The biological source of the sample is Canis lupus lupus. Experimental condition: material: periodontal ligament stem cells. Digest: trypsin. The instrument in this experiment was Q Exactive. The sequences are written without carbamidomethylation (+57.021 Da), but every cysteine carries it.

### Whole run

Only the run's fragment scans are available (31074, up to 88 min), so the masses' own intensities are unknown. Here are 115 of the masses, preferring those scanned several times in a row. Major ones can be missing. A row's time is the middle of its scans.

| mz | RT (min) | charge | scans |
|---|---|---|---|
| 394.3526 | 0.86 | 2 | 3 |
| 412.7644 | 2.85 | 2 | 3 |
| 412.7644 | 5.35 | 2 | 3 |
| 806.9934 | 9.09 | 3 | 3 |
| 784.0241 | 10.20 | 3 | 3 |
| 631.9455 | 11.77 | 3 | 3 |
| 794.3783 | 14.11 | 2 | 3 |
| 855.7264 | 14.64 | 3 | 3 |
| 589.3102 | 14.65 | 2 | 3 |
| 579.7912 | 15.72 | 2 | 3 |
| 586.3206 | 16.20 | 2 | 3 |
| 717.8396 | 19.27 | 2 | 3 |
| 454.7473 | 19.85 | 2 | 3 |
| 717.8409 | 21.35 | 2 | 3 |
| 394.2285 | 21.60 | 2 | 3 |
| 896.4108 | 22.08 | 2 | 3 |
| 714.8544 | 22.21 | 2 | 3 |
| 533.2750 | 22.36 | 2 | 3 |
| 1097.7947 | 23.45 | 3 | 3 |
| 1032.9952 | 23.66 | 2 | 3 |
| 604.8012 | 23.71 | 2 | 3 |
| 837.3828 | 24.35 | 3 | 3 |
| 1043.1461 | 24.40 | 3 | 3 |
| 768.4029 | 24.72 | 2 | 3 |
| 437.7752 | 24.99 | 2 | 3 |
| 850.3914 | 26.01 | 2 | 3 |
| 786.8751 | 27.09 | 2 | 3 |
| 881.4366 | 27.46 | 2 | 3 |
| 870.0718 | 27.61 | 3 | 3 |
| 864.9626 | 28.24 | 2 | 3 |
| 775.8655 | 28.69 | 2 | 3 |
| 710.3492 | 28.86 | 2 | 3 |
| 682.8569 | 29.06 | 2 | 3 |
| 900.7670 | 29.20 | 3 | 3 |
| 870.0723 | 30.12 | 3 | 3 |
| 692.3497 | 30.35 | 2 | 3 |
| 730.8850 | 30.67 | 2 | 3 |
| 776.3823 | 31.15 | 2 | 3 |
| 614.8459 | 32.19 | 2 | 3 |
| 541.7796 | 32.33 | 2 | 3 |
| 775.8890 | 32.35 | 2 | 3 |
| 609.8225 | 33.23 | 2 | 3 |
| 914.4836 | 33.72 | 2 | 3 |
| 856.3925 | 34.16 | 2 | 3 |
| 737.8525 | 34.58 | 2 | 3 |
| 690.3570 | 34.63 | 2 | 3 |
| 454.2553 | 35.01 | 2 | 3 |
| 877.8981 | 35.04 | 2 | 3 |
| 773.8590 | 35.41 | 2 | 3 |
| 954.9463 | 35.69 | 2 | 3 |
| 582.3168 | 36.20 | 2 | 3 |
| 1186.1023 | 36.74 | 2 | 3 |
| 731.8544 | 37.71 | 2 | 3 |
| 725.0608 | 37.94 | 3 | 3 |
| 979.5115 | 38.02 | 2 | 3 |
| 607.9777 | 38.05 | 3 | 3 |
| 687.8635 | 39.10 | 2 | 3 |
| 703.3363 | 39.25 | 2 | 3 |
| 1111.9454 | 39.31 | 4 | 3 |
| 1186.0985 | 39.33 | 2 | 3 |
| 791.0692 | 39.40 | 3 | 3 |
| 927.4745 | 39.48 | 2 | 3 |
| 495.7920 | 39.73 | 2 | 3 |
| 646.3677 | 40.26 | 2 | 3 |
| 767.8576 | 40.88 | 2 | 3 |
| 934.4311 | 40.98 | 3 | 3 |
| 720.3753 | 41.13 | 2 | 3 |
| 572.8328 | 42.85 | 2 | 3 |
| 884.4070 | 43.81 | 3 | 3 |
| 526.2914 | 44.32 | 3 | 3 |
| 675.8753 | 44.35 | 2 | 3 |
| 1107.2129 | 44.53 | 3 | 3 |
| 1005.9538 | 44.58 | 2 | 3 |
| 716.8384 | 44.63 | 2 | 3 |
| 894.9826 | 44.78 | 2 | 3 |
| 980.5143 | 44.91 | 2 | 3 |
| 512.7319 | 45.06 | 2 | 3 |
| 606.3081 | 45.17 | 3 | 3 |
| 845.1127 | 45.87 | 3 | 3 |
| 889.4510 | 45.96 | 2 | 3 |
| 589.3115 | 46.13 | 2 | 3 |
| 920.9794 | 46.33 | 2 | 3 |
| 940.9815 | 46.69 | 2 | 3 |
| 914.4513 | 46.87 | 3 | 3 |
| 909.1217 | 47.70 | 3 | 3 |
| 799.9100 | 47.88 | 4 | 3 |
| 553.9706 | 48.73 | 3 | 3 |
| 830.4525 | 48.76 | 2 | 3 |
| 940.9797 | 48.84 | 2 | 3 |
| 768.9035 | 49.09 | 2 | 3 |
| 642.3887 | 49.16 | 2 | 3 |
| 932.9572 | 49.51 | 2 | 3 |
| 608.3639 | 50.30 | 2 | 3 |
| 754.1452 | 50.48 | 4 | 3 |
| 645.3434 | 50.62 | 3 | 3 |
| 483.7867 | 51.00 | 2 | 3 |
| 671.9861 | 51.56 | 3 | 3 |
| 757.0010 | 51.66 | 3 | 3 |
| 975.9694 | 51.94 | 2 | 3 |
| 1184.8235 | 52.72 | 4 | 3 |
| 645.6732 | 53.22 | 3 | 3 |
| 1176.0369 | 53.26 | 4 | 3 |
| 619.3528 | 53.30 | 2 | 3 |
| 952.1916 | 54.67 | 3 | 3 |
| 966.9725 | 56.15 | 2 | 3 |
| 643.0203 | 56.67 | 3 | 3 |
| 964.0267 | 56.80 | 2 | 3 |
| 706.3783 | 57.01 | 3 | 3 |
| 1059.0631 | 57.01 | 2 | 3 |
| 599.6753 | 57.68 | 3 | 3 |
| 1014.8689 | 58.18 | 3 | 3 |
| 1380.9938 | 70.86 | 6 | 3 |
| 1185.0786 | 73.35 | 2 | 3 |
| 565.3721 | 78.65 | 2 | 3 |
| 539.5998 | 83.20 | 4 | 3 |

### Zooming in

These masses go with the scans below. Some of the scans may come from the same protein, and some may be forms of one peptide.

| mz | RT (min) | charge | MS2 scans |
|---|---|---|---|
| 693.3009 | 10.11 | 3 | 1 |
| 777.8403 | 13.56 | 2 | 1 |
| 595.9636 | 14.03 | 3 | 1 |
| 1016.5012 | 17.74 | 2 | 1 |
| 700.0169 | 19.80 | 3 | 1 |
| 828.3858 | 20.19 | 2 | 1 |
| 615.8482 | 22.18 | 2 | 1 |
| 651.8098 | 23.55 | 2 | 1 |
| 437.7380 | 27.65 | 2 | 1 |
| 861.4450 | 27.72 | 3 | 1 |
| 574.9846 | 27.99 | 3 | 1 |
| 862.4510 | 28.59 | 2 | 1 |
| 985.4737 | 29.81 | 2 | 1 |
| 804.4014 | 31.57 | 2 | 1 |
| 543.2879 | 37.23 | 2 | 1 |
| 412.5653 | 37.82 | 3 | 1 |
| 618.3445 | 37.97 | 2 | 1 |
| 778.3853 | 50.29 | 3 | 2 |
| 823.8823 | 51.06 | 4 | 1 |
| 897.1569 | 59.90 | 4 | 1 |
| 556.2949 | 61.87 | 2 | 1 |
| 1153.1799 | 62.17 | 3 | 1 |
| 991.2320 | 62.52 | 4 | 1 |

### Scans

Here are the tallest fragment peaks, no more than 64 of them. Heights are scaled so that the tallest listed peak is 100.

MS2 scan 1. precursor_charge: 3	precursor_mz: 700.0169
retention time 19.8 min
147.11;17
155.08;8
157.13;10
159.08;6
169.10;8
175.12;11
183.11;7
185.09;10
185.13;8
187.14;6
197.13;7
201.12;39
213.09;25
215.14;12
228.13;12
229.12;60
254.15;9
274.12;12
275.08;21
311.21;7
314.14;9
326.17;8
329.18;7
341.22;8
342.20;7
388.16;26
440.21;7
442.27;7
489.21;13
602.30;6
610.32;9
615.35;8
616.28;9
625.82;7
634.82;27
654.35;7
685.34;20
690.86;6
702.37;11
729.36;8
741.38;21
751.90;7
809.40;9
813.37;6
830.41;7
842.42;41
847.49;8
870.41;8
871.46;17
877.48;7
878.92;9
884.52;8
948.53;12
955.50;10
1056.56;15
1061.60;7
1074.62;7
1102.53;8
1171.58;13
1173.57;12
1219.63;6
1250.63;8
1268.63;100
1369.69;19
Interpretation: VEICNLTPDTLTSESYKK [99%]
Interpreted peaks: y(1) 147.11, y(5) 654.35, y(6) 741.38, y(7) 842.42, y(8) 955.50, y(9) 1056.56, y(10) 1171.58, y(11) 1268.63, y(11)(2+) 634.82, y(12) 1369.69, y(12)(2+) 685.34, y(15)(2+) 878.92, b(2) 229.12, b(3) 342.20, b(5) 616.28, b(6) 729.36, b(7) 830.41, y(4)-18(2+) 254.15, y(11)-18 1250.63, y(11)-18(2+) 625.82, y(15)-17(2+) 870.41, b(7)-17 813.37, a(2) 201.12, int. PD-28 185.09, int. LT-28 187.14, int. LT-18 197.13, int. PD 213.09, int. LT 215.14, int. NL 228.13, int. IC 274.12, int. CN 275.08, int. TPD 314.14, int. NLT 329.18, int. ICN 388.16

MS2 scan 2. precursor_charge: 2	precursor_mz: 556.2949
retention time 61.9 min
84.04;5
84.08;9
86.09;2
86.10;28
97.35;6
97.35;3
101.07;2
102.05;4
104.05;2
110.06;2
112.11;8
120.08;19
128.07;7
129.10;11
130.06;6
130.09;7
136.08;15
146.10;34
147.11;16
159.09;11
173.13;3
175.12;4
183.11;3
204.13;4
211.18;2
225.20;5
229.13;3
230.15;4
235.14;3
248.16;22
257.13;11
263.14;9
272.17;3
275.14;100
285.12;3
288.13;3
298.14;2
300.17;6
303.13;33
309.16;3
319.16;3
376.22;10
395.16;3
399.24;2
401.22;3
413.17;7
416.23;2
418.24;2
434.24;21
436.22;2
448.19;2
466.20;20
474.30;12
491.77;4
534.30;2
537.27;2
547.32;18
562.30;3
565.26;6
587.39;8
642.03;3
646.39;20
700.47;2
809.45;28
Interpretation: [+26.0157]-EFYVLWTK [85%]
Interpreted peaks: y(1) 147.11, y(2) 248.16, y(3) 434.24, y(4) 547.32, y(5) 646.39, y(6) 809.45, b(2) 303.13, b(3) 466.20, b(4) 565.26, y(1)-18 129.10, y(1)-17 130.09, y(2)-18 230.15, y(3)-18 416.23, b(2)-18 285.12, b(3)-18 448.19, a(1) 128.07, a(2) 275.14, a(4) 537.27, int. YV-28 235.14, int. YV 263.14, int. LW-28 272.17, int. WT 288.13, int. LW 300.17, int. YVL 376.22, int. VLW 399.24, int. LWT 401.22, int. YVLW 562.30, immonium E-18 84.04, immonium K-17 84.08, immonium L/I 86.10, immonium E 102.05, immonium F 120.08, immonium Y 136.08, immonium W 159.09

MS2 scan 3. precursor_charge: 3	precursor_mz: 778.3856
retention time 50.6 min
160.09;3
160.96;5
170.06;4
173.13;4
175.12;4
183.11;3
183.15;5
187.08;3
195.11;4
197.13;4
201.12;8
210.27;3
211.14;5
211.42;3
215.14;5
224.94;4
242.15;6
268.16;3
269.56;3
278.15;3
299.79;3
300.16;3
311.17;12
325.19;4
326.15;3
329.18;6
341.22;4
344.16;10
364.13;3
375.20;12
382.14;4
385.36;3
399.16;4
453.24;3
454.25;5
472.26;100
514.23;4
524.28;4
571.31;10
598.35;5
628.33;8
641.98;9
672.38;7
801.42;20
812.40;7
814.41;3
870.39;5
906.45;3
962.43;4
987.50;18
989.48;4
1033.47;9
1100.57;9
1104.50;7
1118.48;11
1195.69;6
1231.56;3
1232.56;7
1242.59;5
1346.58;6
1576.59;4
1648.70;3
Interpretation: VTQLEGNSCEILWETVPPMK as its M+2 isotope [99%]
Interpreted peaks: y(2) 278.15, y(3) 375.20, y(4) 472.26, y(6) 672.38, y(7) 801.42, y(8) 987.50, y(9) 1100.57, b(2) 201.12, b(3) 329.18, b(5) 571.31, b(6) 628.33, b(10) 1118.48, b(11) 1231.56, y(4)-18 454.25, b(2)-18 183.11, b(3)-18 311.17, a(2) 173.13, int. PP 195.11, int. VP 197.13, int. QL 242.15, int. PPM 326.15, b(11) iso1 1232.56

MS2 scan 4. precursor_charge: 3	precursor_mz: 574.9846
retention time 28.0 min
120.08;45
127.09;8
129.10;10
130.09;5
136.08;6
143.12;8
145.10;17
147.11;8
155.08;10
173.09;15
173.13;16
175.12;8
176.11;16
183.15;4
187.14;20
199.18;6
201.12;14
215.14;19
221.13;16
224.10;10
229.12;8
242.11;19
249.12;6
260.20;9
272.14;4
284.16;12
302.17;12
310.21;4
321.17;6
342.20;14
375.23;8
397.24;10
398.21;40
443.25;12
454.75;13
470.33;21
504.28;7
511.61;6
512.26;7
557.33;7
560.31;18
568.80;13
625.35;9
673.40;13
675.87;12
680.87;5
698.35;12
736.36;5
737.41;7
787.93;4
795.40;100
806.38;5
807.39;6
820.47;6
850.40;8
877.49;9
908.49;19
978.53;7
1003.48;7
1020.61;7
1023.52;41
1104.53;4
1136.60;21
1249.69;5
Interpretation: ATSLTLIDLPGHESLR [99%]
Interpreted peaks: y(1) 175.12, y(3) 375.23, y(4) 504.28, y(5)(2+) 321.17, y(6) 698.35, y(7) 795.40, y(7)(2+) 398.21, y(8) 908.49, y(8)(2+) 454.75, y(9) 1023.52, y(9)(2+) 512.26, y(10) 1136.60, y(10)(2+) 568.80, y(11) 1249.69, y(11)(2+) 625.35, y(12)(2+) 675.87, b(2) 173.09, b(2)-18 155.08, b(3)-18 242.11, a(2) 145.10, int. SL-28 173.13, int. LT-28 187.14, int. SL 201.12, int. LT 215.14, int. ID 229.12, int. TSL-18 284.16, int. TSL 302.17, int. LID 342.20, int. TLID 443.25

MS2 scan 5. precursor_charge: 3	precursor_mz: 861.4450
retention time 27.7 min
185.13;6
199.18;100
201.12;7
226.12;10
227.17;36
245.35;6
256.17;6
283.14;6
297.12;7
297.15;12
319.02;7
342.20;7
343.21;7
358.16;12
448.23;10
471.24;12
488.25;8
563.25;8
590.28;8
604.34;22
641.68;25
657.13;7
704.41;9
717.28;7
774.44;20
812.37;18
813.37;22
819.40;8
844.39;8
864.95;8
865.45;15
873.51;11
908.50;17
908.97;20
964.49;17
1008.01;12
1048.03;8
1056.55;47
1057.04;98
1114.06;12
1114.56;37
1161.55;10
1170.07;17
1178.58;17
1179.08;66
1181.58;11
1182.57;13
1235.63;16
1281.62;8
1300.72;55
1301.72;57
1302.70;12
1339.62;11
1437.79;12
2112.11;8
Interpretation: IIEDPAQSSGFHPSGSVVAVGTLTGR [90%]
Interpreted peaks: y(6) 604.34, y(8) 774.44, y(9) 873.51, y(14) 1300.72, y(15) 1437.79, y(18)(2+) 864.95, y(21)(2+) 1008.01, y(22) 2112.11, y(22)(2+) 1056.55, y(23)(2+) 1114.06, y(24)(2+) 1178.58, b(2) 227.17, b(4) 471.24, y(7)-18(2+) 343.21, y(22)-17(2+) 1048.03, y(24)-17(2+) 1170.07, a(2) 199.18, int. PAQ 297.15, int. IED 358.16, y(18)(2+) iso1 865.45, y(14) iso1 1301.72

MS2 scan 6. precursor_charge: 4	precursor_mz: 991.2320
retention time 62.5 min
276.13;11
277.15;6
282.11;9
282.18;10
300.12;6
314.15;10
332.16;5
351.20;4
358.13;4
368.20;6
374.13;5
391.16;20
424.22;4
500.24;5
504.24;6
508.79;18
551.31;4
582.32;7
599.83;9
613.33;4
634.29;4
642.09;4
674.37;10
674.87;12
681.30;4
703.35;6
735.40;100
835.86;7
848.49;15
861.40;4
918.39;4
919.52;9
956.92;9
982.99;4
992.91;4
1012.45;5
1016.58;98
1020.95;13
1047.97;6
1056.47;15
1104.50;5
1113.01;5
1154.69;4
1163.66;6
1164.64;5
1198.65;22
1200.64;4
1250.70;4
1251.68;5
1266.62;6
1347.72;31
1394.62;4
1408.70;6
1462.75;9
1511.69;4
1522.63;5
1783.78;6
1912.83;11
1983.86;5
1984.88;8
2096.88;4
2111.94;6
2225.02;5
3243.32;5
Interpretation: YLNQDYEALRDECLEAGALFQDPSFPAIPSSLGFK [99%]
Interpreted peaks: y(3) 351.20, y(5) 551.31, y(7) 735.40, y(7)(2+) 368.20, y(8) 848.49, y(9) 919.52, y(10) 1016.58, y(10)(2+) 508.79, y(11) 1163.66, y(11)(2+) 582.32, y(13) 1347.72, y(13)(2+) 674.37, y(14) 1462.75, b(2) 277.15, b(5) 634.29, b(13)(2+) 835.86, b(14) 1783.78, b(15) 1912.83, b(15)(2+) 956.92, b(16) 1983.86, b(17)(2+) 1020.95, b(18) 2111.94, b(18)(2+) 1056.47, b(19) 2225.02, b(19)(2+) 1113.01, b(17)-17(2+) 1012.45, b(18)-17(2+) 1047.97, b(19)-17(2+) 1104.50, int. FQ 276.13, int. DPS-18 282.11, int. PAI 282.18, int. DPS 300.12, int. PSF-18 314.15, int. PSF 332.16, int. NQD 358.13, int. FQD 391.16, int. PSFPA 500.24, int. LFQD 504.24, int. PSFPAI 613.33, y(13)(2+) iso1 674.87

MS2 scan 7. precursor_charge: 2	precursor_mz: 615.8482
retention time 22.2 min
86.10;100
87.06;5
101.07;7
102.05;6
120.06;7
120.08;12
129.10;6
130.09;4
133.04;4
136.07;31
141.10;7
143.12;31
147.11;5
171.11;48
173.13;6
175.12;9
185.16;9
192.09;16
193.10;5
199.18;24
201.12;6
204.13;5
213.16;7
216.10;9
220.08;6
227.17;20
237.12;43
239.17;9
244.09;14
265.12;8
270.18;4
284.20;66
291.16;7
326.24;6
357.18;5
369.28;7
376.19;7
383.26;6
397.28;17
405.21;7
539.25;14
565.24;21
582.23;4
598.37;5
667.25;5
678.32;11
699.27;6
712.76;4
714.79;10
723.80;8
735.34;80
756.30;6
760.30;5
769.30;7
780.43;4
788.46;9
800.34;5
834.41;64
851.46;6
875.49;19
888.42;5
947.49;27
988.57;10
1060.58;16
Interpretation: AVLLVGLCNSGK [99%]
Interpreted peaks: y(1) 147.11, y(2) 204.13, y(3) 291.16, y(4) 405.21, y(5) 565.24, y(6) 678.32, y(7) 735.34, y(8) 834.41, y(9) 947.49, y(10) 1060.58, b(2) 171.11, b(3) 284.20, b(4) 397.28, y(1)-18 129.10, y(1)-17 130.09, a(2) 143.12, a(4) 369.28, int. VL-28 185.16, int. LL-28 199.18, int. VL 213.16, int. LL 227.17, int. LVG 270.18, int. VLL 326.24, int. LLVG 383.26, immonium L/I 86.10, immonium N 87.06, immonium C(cam) 133.04

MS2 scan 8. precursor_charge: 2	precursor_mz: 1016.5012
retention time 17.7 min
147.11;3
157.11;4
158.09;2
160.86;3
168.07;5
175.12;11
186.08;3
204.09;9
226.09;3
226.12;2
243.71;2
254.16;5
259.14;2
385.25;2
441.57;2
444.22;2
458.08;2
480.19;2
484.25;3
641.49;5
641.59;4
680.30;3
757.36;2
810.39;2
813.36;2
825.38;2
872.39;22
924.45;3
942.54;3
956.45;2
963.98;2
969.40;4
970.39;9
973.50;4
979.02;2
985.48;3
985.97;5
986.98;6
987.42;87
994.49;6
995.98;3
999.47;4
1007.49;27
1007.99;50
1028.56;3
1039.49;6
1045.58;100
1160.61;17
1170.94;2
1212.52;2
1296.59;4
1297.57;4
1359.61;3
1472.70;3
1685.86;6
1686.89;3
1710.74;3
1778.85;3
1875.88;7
Interpretation: RPTEICDDPQFIVGGATR [99%]
Interpreted peaks: y(1) 175.12, y(10) 1045.58, y(11) 1160.61, y(17) 1875.88, b(2) 254.16, b(4) 484.25, b(6) 757.36, b(7) 872.39, b(8) 987.42, b(10) 1212.52, b(11)(2+) 680.30, y(1)-18 157.11, y(1)-17 158.09, y(2)-17 259.14, y(5)-17 444.22, y(10)-17 1028.56, b(8)-18 969.40, b(8)-17 970.39, precursor-18(2+) 1007.49, precursor-17(2+) 1007.99, int. PQ 226.12

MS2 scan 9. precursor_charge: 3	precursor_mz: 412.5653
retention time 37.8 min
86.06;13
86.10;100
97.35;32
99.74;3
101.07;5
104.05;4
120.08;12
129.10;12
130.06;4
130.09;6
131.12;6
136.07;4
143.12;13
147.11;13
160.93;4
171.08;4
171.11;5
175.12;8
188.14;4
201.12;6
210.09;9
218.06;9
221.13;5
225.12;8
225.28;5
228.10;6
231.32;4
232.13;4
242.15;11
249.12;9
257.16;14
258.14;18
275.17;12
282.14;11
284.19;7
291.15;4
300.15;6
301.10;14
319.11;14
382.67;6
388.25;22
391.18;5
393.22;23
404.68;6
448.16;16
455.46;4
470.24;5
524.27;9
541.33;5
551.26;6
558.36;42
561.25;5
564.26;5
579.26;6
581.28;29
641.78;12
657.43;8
Interpretation: GCTFLVGLIQK [99%]
Interpreted peaks: y(1) 147.11, y(2) 275.17, y(3) 388.25, y(5) 558.36, y(6) 657.43, b(2) 218.06, b(3) 319.11, b(5) 579.26, y(1)-18 129.10, y(1)-17 130.09, y(2)-18 257.16, y(2)-17 258.14, y(5)-17 541.33, b(3)-18 301.10, b(4)-18 448.16, b(5)-18 561.25, a(5) 551.26, int. GL-28 143.12, int. GL 171.11, int. TF-28 221.13, int. IQ 242.15, int. TF 249.12, int. GLI 284.19, immonium L/I 86.10, immonium Q 101.07, immonium F 120.08

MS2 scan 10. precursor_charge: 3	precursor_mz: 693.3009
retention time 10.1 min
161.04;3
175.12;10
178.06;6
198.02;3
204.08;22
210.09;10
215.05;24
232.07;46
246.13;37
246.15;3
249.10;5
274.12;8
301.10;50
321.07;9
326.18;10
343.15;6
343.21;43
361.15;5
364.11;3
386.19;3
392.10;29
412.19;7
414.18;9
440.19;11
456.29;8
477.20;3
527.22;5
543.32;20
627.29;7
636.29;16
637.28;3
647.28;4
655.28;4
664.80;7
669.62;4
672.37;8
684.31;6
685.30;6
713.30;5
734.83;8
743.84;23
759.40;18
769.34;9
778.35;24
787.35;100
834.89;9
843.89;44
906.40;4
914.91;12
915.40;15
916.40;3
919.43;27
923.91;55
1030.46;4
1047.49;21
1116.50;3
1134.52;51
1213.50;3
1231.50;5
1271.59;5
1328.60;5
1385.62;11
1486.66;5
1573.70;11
Interpretation: ACCISTGGHSQCSESLPAR [99%]
Interpreted peaks: y(1) 175.12, y(2) 246.15, y(3) 343.21, y(4) 456.29, y(5) 543.32, y(6) 672.37, y(7) 759.40, y(8) 919.43, y(9) 1047.49, y(10) 1134.52, y(11) 1271.59, y(11)(2+) 636.29, y(12) 1328.60, y(12)(2+) 664.80, y(13) 1385.62, y(14) 1486.66, y(14)(2+) 743.84, y(15) 1573.70, y(15)(2+) 787.35, y(16)(2+) 843.89, y(17)(2+) 923.91, y(18)(3+) 669.62, b(2) 232.07, b(3) 392.10, y(3)-17 326.18, y(9)-17 1030.46, y(10)-18 1116.50, y(11)-18(2+) 627.29, y(13)-18(2+) 684.31, y(14)-18(2+) 734.83, y(15)-18(2+) 778.35, y(16)-18(2+) 834.89, y(17)-18(2+) 914.91, y(17)-17(2+) 915.40, a(2) 204.08, a(3) 364.11, int. CI-28 246.13, int. CI 274.12, int. CC 321.07, int. CIS-18 343.15, int. CIS 361.15

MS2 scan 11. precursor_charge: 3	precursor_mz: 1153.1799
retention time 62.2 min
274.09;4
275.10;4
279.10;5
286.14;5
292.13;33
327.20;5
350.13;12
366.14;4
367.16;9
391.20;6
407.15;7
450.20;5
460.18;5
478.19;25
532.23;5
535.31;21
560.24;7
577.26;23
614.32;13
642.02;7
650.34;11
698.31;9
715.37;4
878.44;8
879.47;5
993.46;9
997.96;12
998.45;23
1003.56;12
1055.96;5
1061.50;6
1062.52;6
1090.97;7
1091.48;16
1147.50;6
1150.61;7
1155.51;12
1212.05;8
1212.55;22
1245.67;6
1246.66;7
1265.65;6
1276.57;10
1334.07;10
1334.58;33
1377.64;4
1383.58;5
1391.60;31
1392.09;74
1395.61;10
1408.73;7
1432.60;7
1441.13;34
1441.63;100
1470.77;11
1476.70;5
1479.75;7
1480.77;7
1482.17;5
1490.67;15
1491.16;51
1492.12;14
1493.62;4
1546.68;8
Interpretation: ADYQVVDDEIEADLEEIDASEDDIDDGFRR [90%]
Interpreted peaks: y(4) 535.31, y(5) 650.34, y(7) 878.44, y(8) 993.46, y(12) 1395.61, y(12)(2+) 698.31, y(17)(2+) 997.96, y(19)(2+) 1090.97, y(20)(2+) 1155.51, y(21)(2+) 1212.05, y(22)(2+) 1276.57, y(23)(2+) 1334.07, y(24)(2+) 1391.60, y(25)(2+) 1441.13, y(26)(2+) 1490.67, b(3) 350.13, b(4) 478.19, b(5) 577.26, y(9)-17 1091.48, y(13)-17 1493.62, y(25)-17(2+) 1432.60, y(26)-17(2+) 1482.17, b(4)-18 460.18, b(5)-17 560.24, a(4) 450.20, precursor-17(3+) 1147.50, int. QVV 327.20, int. YQV 391.20, int. DYQ 407.15, y(21)(2+) iso1 1212.55, y(24)(2+) iso1 1392.09, y(25)(2+) iso1 1441.63, y(26)(2+) iso1 1491.16

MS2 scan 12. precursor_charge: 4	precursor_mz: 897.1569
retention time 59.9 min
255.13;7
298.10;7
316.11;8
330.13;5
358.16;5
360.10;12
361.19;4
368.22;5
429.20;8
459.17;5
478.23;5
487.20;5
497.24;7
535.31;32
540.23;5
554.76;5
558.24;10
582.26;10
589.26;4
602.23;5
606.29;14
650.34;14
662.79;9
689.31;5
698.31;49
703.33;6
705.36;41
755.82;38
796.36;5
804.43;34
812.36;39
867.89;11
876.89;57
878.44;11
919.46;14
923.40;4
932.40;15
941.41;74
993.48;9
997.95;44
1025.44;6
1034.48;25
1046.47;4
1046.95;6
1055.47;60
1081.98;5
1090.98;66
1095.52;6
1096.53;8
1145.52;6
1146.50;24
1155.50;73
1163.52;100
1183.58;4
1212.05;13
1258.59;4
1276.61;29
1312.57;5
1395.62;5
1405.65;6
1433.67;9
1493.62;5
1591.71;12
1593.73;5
Against scan 11, this peptide measures about 128.08 Da heavier. Recurring here: that scan's y(5), y(8), y(12), y(12)(2+), y(17)(2+), y(19)(2+), y(20)(2+) and y(21)(2+). Shifted by that mass: scan 11's b(5) to 705.36 (b(6) here).
Interpretation: KADYQVVDDEIEADLEEIDASEDDIDDGFRR [99%]
Interpreted peaks: y(4) 535.31, y(5) 650.34, y(8) 993.48, y(8)(2+) 497.24, y(9)(2+) 554.76, y(11)(2+) 662.79, y(12) 1395.62, y(12)(2+) 698.31, y(13)(2+) 755.82, y(14)(2+) 812.36, y(15)(2+) 876.89, y(16)(2+) 941.41, y(17)(2+) 997.95, y(18)(2+) 1055.47, y(19)(2+) 1090.98, y(20)(2+) 1155.50, y(21)(2+) 1212.05, b(4) 478.23, b(5) 606.29, b(6) 705.36, b(7) 804.43, b(8) 919.46, b(9) 1034.48, b(10) 1163.52, b(10)(2+) 582.26, b(11) 1276.61, b(12) 1405.65, b(12)(2+) 703.33, b(14) 1591.71, b(14)(2+) 796.36, y(13)-17 1493.62, y(15)-18(2+) 867.89, y(16)-18(2+) 932.40, y(18)-17(2+) 1046.95, y(19)-18(2+) 1081.98, b(5)-17 589.26, b(10)-18 1145.52, b(10)-17 1146.50, b(11)-18 1258.59, int. EAD-18 298.10, int. EAD 316.11, int. VDD 330.13, int. DEI 358.16, int. DDE 360.10, int. VVDD 429.20, int. VDDE 459.17, int. DEIE 487.20

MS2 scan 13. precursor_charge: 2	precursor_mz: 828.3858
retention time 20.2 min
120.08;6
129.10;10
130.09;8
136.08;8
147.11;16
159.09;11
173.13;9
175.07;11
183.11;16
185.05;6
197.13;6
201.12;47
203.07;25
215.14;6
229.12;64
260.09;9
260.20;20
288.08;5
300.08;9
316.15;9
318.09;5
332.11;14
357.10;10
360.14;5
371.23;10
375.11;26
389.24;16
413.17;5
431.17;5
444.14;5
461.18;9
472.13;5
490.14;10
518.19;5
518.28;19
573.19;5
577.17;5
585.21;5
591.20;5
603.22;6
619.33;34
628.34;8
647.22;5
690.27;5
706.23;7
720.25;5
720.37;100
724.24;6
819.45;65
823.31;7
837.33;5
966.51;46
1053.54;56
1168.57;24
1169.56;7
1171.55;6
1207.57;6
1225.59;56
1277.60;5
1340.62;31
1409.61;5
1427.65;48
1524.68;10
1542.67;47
Interpretation: IDSDGDSFVTTEELK [99%]
Interpreted peaks: y(1) 147.11, y(2) 260.20, y(3) 389.24, y(4) 518.28, y(5) 619.33, y(6) 720.37, y(7) 819.45, y(8) 966.51, y(9) 1053.54, y(10) 1168.57, y(11) 1225.59, y(12) 1340.62, y(13) 1427.65, y(14) 1542.67, b(2) 229.12, b(3) 316.15, b(4) 431.17, b(6) 603.22, b(8) 837.33, y(1)-18 129.10, y(1)-17 130.09, y(3)-18 371.23, y(11)-18 1207.57, y(14)-18 1524.68, b(4)-18 413.17, b(6)-18 585.21, a(2) 201.12, int. DS-28 175.07, int. DS-18 185.05, int. DS 203.07, int. SDG 260.09, int. DGD 288.08, int. DSD-18 300.08, int. DSD 318.09, int. TEE 360.14, int. DSDG 375.11, int. TTEE 461.18, immonium F 120.08

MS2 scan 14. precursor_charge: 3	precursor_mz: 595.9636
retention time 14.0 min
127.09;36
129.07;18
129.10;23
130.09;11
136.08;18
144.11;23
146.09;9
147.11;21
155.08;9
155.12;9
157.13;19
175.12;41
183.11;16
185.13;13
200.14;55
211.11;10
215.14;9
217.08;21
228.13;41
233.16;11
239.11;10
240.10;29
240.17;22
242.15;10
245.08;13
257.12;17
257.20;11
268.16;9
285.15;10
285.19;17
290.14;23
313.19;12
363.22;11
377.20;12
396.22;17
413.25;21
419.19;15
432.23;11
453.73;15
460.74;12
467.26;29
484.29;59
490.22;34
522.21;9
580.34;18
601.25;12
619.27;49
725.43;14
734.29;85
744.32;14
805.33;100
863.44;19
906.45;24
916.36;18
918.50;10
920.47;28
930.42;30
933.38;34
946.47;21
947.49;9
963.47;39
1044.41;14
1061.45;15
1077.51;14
Interpretation: unassigned

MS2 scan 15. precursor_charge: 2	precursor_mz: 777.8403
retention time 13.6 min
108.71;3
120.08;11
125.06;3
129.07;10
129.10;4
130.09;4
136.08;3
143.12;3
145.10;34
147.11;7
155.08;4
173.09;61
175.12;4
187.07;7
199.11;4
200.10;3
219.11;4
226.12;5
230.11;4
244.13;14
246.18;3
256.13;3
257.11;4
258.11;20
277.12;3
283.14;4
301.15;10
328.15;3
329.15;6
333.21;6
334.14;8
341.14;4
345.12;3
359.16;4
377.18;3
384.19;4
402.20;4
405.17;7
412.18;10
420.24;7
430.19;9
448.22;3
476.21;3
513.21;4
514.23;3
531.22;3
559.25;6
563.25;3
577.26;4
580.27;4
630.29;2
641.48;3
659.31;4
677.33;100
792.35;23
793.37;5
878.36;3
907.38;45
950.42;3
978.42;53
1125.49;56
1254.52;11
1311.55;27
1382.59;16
Interpretation: TAAGEFADDPCSSVK [99%]
Interpreted peaks: y(1) 147.11, y(2) 246.18, y(3) 333.21, y(4) 420.24, y(5) 580.27, y(6) 677.33, y(7) 792.35, y(8) 907.38, y(9) 978.42, y(10) 1125.49, y(10)(2+) 563.25, y(11) 1254.52, y(12) 1311.55, y(13) 1382.59, b(2) 173.09, b(3) 244.13, b(4) 301.15, b(5) 430.19, b(6) 577.26, b(9) 878.36, y(1)-18 129.10, y(1)-17 130.09, y(6)-18 659.31, b(2)-18 155.08, b(3)-18 226.12, b(4)-18 283.14, b(5)-18 412.18, b(6)-18 559.25, b(7)-18 630.29, a(2) 145.10, a(5) 402.20, int. AG 129.07, int. GE 187.07, int. AAG 200.10, int. FA 219.11, int. AGE 258.11, int. EF 277.12, int. AAGE 329.15, int. GEF 334.14, int. PCS 345.12, int. AGEF 405.17, int. PCSSV 531.22, immonium F 120.08

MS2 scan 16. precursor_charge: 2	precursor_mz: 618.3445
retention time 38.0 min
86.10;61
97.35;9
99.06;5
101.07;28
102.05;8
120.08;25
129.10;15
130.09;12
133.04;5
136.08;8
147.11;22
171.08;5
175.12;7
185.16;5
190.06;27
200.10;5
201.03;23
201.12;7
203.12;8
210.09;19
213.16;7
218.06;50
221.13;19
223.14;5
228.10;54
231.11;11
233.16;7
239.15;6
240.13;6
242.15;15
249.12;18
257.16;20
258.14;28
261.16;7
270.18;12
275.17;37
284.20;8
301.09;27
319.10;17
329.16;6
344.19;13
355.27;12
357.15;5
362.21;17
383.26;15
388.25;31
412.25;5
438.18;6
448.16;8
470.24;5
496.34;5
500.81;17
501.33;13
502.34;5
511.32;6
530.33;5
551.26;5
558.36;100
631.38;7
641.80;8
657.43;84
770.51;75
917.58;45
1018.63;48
Same neutral mass as scan 9, in a different charge state and at about the same time. Recurring here: that scan's b(2), b(3), y(1), y(2), y(3), y(5) and y(6).
Interpretation: GCTFLVGLIQK [99%]
Interpreted peaks: y(1) 147.11, y(2) 275.17, y(3) 388.25, y(5) 558.36, y(6) 657.43, y(7) 770.51, y(8) 917.58, y(9) 1018.63, b(2) 218.06, b(3) 319.10, y(1)-18 129.10, y(1)-17 130.09, y(2)-18 257.16, y(2)-17 258.14, y(9)-18(2+) 500.81, b(3)-18 301.09, b(4)-18 448.16, a(2) 190.06, int. LV-28 185.16, int. LV 213.16, int. TF-28 221.13, int. TF-18 231.11, int. FL-28 233.16, int. IQ 242.15, int. TF 249.12, int. FL 261.16, int. LVG 270.18, int. GLI 284.20, int. TFL-18 344.19, int. TFL 362.21, int. LVGL 383.26, int. GLIQ 412.25, immonium L/I 86.10, immonium Q 101.07, immonium F 120.08, immonium C(cam) 133.04

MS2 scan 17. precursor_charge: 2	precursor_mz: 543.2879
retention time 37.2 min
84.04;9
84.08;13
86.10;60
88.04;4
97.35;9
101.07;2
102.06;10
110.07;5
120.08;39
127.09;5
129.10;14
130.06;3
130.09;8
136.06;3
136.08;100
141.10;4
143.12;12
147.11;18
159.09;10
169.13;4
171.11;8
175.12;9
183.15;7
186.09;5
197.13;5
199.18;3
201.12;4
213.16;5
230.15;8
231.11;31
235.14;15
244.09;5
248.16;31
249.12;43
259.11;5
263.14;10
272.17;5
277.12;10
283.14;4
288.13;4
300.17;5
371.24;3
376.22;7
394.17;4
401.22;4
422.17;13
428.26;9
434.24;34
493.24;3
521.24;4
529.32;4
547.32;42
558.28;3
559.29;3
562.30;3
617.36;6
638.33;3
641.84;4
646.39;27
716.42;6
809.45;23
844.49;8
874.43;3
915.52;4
Relative to scan 2, the neutral mass is about 26.01 Da lighter. The peaks in common include that scan's y(1), y(2), y(3), y(4), y(5) and y(6). Shifted by that mass: that scan's b(2) to 277.12.
Interpretation: EFYVLWTK [99%]
Interpreted peaks: y(1) 147.11, y(2) 248.16, y(3) 434.24, y(4) 547.32, y(5) 646.39, y(6) 809.45, b(2) 277.12, y(1)-18 129.10, y(1)-17 130.09, y(2)-18 230.15, y(4)-18 529.32, b(2)-18 259.11, b(3)-18 422.17, b(4)-18 521.24, a(1) 102.06, a(2) 249.12, int. VL 213.16, int. YV-28 235.14, int. YV 263.14, int. LW-28 272.17, int. WT 288.13, int. LW 300.17, int. YVL 376.22, int. LWT 401.22, int. YVLW 562.30, immonium E-18 84.04, immonium K-17 84.08, immonium L/I 86.10, immonium F 120.08, immonium Y 136.08, immonium W 159.09

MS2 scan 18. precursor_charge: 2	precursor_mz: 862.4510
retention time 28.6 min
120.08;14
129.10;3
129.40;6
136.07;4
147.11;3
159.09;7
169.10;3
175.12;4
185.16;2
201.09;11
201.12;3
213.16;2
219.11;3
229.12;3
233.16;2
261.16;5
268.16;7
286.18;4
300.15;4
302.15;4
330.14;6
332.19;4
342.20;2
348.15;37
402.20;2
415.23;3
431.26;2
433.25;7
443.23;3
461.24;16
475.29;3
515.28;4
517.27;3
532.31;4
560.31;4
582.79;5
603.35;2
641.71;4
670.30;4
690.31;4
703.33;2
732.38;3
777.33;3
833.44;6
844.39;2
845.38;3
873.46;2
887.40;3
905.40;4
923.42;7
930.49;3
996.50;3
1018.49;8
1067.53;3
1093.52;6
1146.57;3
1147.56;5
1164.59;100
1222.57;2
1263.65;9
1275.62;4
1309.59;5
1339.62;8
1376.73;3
Interpretation: EAFLVPAYTEQSQIK [99%]
Interpreted peaks: y(1) 147.11, y(4) 475.29, y(5) 603.35, y(6) 732.38, y(7) 833.44, y(8) 996.50, y(9) 1067.53, y(10) 1164.59, y(10)(2+) 582.79, y(11) 1263.65, y(12) 1376.73, b(2) 201.09, b(3) 348.15, b(4) 461.24, b(5) 560.31, y(1)-18 129.10, y(10)-18 1146.57, y(10)-17 1147.56, b(3)-18 330.14, b(4)-18 443.23, a(4) 433.25, a(5) 532.31, int. PA 169.10, int. LV-28 185.16, int. LV 213.16, int. AF 219.11, int. FL-28 233.16, int. FL 261.16, int. VPA 268.16, int. AFL 332.19, int. AFLV 431.26, int. PAYTEQ 690.31, immonium F 120.08, immonium Y 136.07

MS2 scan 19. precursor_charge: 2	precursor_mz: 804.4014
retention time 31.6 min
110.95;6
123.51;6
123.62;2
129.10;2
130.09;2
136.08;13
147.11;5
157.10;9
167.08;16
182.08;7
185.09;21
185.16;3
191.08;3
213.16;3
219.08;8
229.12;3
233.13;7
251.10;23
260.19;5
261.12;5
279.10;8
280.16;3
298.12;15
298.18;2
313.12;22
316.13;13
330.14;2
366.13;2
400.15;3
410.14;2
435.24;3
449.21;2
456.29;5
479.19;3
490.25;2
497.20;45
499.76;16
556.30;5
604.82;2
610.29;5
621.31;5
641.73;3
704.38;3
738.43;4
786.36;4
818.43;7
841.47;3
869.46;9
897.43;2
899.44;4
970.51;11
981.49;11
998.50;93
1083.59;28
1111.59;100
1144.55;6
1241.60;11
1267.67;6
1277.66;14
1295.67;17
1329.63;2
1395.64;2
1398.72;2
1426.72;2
Interpretation: VLSRPNAMELPSMY [99%]
Interpreted peaks: y(1) 182.08, y(2) 313.12, y(3) 400.15, y(4) 497.20, y(5) 610.29, y(12) 1395.64, b(2) 213.16, b(4) 456.29, b(7) 738.43, b(8) 869.46, b(8)(2+) 435.24, b(9) 998.50, b(9)(2+) 499.76, b(10) 1111.59, b(10)(2+) 556.30, b(11)(2+) 604.82, b(12) 1295.67, b(13) 1426.72, y(4)-18 479.19, b(9)-17 981.49, b(12)-18 1277.66, a(2) 185.16, a(8) 841.47, a(9) 970.51, a(10) 1083.59, a(12) 1267.67, a(13) 1398.72, int. PS-28 157.10, int. PS-18 167.08, int. PS 185.09, int. SM-28 191.08, int. SM 219.08, int. LPS-18 280.16, int. PSM-18 298.12, int. LPS 298.18, int. PSM 316.13, immonium Y 136.08

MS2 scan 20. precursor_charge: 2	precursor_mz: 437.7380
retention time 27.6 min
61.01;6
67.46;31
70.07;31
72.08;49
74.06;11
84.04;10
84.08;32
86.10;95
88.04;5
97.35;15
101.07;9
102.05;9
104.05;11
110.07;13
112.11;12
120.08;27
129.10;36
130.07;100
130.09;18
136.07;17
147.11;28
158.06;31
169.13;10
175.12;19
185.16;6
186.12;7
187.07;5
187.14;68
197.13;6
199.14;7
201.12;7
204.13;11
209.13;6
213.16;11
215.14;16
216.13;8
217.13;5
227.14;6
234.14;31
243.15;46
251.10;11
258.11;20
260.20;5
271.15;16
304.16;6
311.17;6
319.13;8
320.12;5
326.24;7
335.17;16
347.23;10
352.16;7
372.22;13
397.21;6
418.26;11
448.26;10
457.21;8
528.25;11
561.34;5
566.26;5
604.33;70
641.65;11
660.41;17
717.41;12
Interpretation: [+26.0157]-MLGEALSK [85%]
Interpreted peaks: y(1) 147.11, y(2) 234.14, y(3) 347.23, y(4) 418.26, y(6) 604.33, y(7) 717.41, b(1) 158.06, b(2) 271.15, b(4) 457.21, b(5) 528.25, y(1)-18 129.10, y(1)-17 130.09, y(2)-18 216.13, y(4)-17(2+) 201.12, a(1) 130.07, a(2) 243.15, int. GE 187.07, int. GEA 258.11, immonium E-18 84.04, immonium K-17 84.08, immonium L/I 86.10, immonium E 102.05, immonium M 104.05

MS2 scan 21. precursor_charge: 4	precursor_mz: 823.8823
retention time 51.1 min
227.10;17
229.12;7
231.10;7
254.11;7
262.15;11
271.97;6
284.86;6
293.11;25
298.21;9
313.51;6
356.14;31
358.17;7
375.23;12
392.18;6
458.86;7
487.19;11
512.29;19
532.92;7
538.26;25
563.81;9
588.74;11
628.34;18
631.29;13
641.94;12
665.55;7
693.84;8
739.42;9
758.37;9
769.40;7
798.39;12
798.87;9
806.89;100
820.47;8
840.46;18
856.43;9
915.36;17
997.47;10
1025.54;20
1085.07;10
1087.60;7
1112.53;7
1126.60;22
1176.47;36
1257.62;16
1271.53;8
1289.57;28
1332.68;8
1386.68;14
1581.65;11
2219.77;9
Interpretation: MGEDMHTIGFGIYEVPEEMTGQTNIHLSR [99%]
Interpreted peaks: y(2) 262.15, y(3) 375.23, y(4) 512.29, y(6) 739.42, y(7) 840.46, y(9) 1025.54, y(10) 1126.60, y(10)(2+) 563.81, y(11) 1257.62, y(12) 1386.68, y(12)(2+) 693.84, y(13)(2+) 758.37, y(14)(2+) 806.89, y(14)(3+) 538.26, y(15)(2+) 856.43, b(8) 915.36, b(11) 1176.47, b(11)(2+) 588.74, b(12) 1289.57, b(14) 1581.65, y(14)-17(2+) 798.39, b(12)-18 1271.53, int. PE 227.10, int. EV 229.12, int. YE 293.11, int. PEE 356.14, int. YEV 392.18

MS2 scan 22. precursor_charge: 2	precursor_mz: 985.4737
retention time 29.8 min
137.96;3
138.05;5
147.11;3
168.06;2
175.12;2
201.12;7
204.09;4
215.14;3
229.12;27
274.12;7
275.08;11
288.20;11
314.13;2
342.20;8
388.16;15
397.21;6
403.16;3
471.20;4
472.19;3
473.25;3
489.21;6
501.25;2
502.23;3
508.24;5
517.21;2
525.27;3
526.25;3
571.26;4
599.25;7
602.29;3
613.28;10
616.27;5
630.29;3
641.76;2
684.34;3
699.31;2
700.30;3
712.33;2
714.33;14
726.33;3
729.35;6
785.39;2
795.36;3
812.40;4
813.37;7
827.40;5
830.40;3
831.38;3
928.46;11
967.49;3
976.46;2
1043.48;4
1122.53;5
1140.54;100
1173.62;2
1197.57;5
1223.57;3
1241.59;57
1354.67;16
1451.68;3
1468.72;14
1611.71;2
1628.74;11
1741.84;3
Compared with scan 1, this peptide measures about 128.10 Da lighter. The peaks in common include that scan's b(2), b(3), b(5), b(6), b(7) and y(1). Moved by the same mass: that scan's y(5) to 526.25 (y(4) here), y(6) to 613.28 (y(5) here), y(7) to 714.33 (y(6) here), y(9) to 928.46 (y(8) here), y(10) to 1043.48 (y(9) here).
Interpretation: VEICNLTPDTLTSESYK [99%]
Interpreted peaks: y(1) 147.11, y(3) 397.21, y(4) 526.25, y(5) 613.28, y(6) 714.33, y(8) 928.46, y(9) 1043.48, y(10) 1140.54, y(11) 1241.59, y(12) 1354.67, y(13) 1468.72, y(14) 1628.74, y(15) 1741.84, b(2) 229.12, b(3) 342.20, b(4) 502.23, b(5) 616.27, b(6) 729.35, b(7) 830.40, y(10)-18 1122.53, y(11)-18 1223.57, y(13)-17 1451.68, y(14)-17 1611.71, b(5)-17 599.25, b(6)-17 712.33, b(7)-18 812.40, b(7)-17 813.37, a(2) 201.12, precursor-18(2+) 976.46, int. LT 215.14, int. IC 274.12, int. CN 275.08, int. TPD 314.13, int. ICN 388.16, int. EIC 403.16, int. CNLT 489.21, int. ICNL 501.25, int. EICN 517.21

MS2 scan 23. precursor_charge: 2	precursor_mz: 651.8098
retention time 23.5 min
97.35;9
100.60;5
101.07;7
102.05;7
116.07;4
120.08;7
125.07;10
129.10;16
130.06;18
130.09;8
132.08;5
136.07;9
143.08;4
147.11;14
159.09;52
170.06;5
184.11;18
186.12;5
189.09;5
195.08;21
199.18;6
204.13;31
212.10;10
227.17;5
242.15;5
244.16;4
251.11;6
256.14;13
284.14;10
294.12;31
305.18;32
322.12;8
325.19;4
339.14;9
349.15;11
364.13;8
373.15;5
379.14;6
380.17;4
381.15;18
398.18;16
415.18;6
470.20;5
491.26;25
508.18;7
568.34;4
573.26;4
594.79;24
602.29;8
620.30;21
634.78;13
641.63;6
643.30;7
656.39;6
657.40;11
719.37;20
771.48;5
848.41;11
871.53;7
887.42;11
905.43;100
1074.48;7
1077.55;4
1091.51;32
Interpretation: NPWGEVEWTGK [99%]
Interpreted peaks: y(1) 147.11, y(2) 204.13, y(3) 305.18, y(4) 491.26, y(5) 620.30, y(6) 719.37, y(7) 848.41, y(8) 905.43, y(9) 1091.51, y(10)(2+) 594.79, b(2) 212.10, b(3) 398.18, y(1)-18 129.10, y(1)-17 130.09, y(2)-18 186.12, y(5)-18 602.29, y(8)-18 887.42, y(9)-17 1074.48, b(2)-17 195.08, b(3)-18 380.17, b(3)-17 381.15, a(2) 184.11, precursor-17(2+) 643.30, int. WGE 373.15, int. GEVE 415.18, int. PWGE 470.20, immonium E 102.05, immonium W 159.09

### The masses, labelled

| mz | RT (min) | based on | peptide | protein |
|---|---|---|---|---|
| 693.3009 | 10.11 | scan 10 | ACCISTGGHSQCSESLPAR | FNDC3B |
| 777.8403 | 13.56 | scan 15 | TAAGEFADDPCSSVK | CTNNA1 |
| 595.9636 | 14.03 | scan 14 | no label | - |
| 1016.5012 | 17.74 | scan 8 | RPTEICDDPQFIVGGATR | CAPN2 |
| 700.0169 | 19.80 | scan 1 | VEICNLTPDTLTSESYKK | CAPN2 |
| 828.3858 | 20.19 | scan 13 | IDSDGDSFVTTEELK | Reticulocalbin-3 (A0A8C0TBU2) |
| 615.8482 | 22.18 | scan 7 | AVLLVGLCNSGK | SRPRB |
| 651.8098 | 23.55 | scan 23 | NPWGEVEWTGK | CAPN2 |
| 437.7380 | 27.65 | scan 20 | [+26.0157]-MLGEALSK | PHB2 |
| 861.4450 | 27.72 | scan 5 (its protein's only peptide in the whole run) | IIEDPAQSSGFHPSGSVVAVGTLTGR | EMAP like 1 (A0A8C0PRX1) (rests on one peptide) |
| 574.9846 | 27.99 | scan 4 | ATSLTLIDLPGHESLR | SRPRB |
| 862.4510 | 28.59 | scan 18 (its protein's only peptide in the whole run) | EAFLVPAYTEQSQIK | PSENEN (rests on one peptide) |
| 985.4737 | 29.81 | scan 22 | VEICNLTPDTLTSESYK | CAPN2 |
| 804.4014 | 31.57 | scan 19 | VLSRPNAMELPSMY | PHB2 |
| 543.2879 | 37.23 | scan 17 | EFYVLWTK | CAPN2 |
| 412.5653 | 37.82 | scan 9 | GCTFLVGLIQK | CAPN2 |
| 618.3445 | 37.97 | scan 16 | GCTFLVGLIQK | CAPN2 |
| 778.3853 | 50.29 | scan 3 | VTQLEGNSCEILWETVPPMK as its M+2 isotope | FNDC3B |
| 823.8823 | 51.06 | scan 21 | MGEDMHTIGFGIYEVPEEMTGQTNIHLSR | CAPN2 |
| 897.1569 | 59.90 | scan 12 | KADYQVVDDEIEADLEEIDASEDDIDDGFRR | CAPN2 |
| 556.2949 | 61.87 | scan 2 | [+26.0157]-EFYVLWTK | CAPN2 |
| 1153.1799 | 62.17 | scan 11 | ADYQVVDDEIEADLEEIDASEDDIDDGFRR | CAPN2 |
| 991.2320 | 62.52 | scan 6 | YLNQDYEALRDECLEAGALFQDPSFPAIPSSLGFK | CAPN2 |

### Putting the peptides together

- Scans 1, 2, 6, 8, 9, 11, 12, 16, 17, 21, 22 and 23: 10 peptides of Calpain-2 catalytic subunit (CAPN2, A0A8I3NF92). These scans cover residues 27-61, 77-94, 286-296, 338-355, 404-414, 422-450, 506-536 and 596-603 of its 700 residues.
- Scans 3 and 10: 2 peptides of Fibronectin type III domain-containing protein 3B (FNDC3B, A0A8C0PJR3). These scans cover residues 650-668 and 1065-1084 of its 1207 residues.
- Scans 4 and 7: 2 peptides of Signal recognition particle receptor subunit beta (SRPRB, A0A8C0MVG1). These scans cover residues 66-77 and 110-125 of its 271 residues.
- Scans 19 and 20: 2 peptides of Prohibitin (PHB2, A0A8C0P996). These scans cover residues 108-121 and 237-244 of its 299 residues.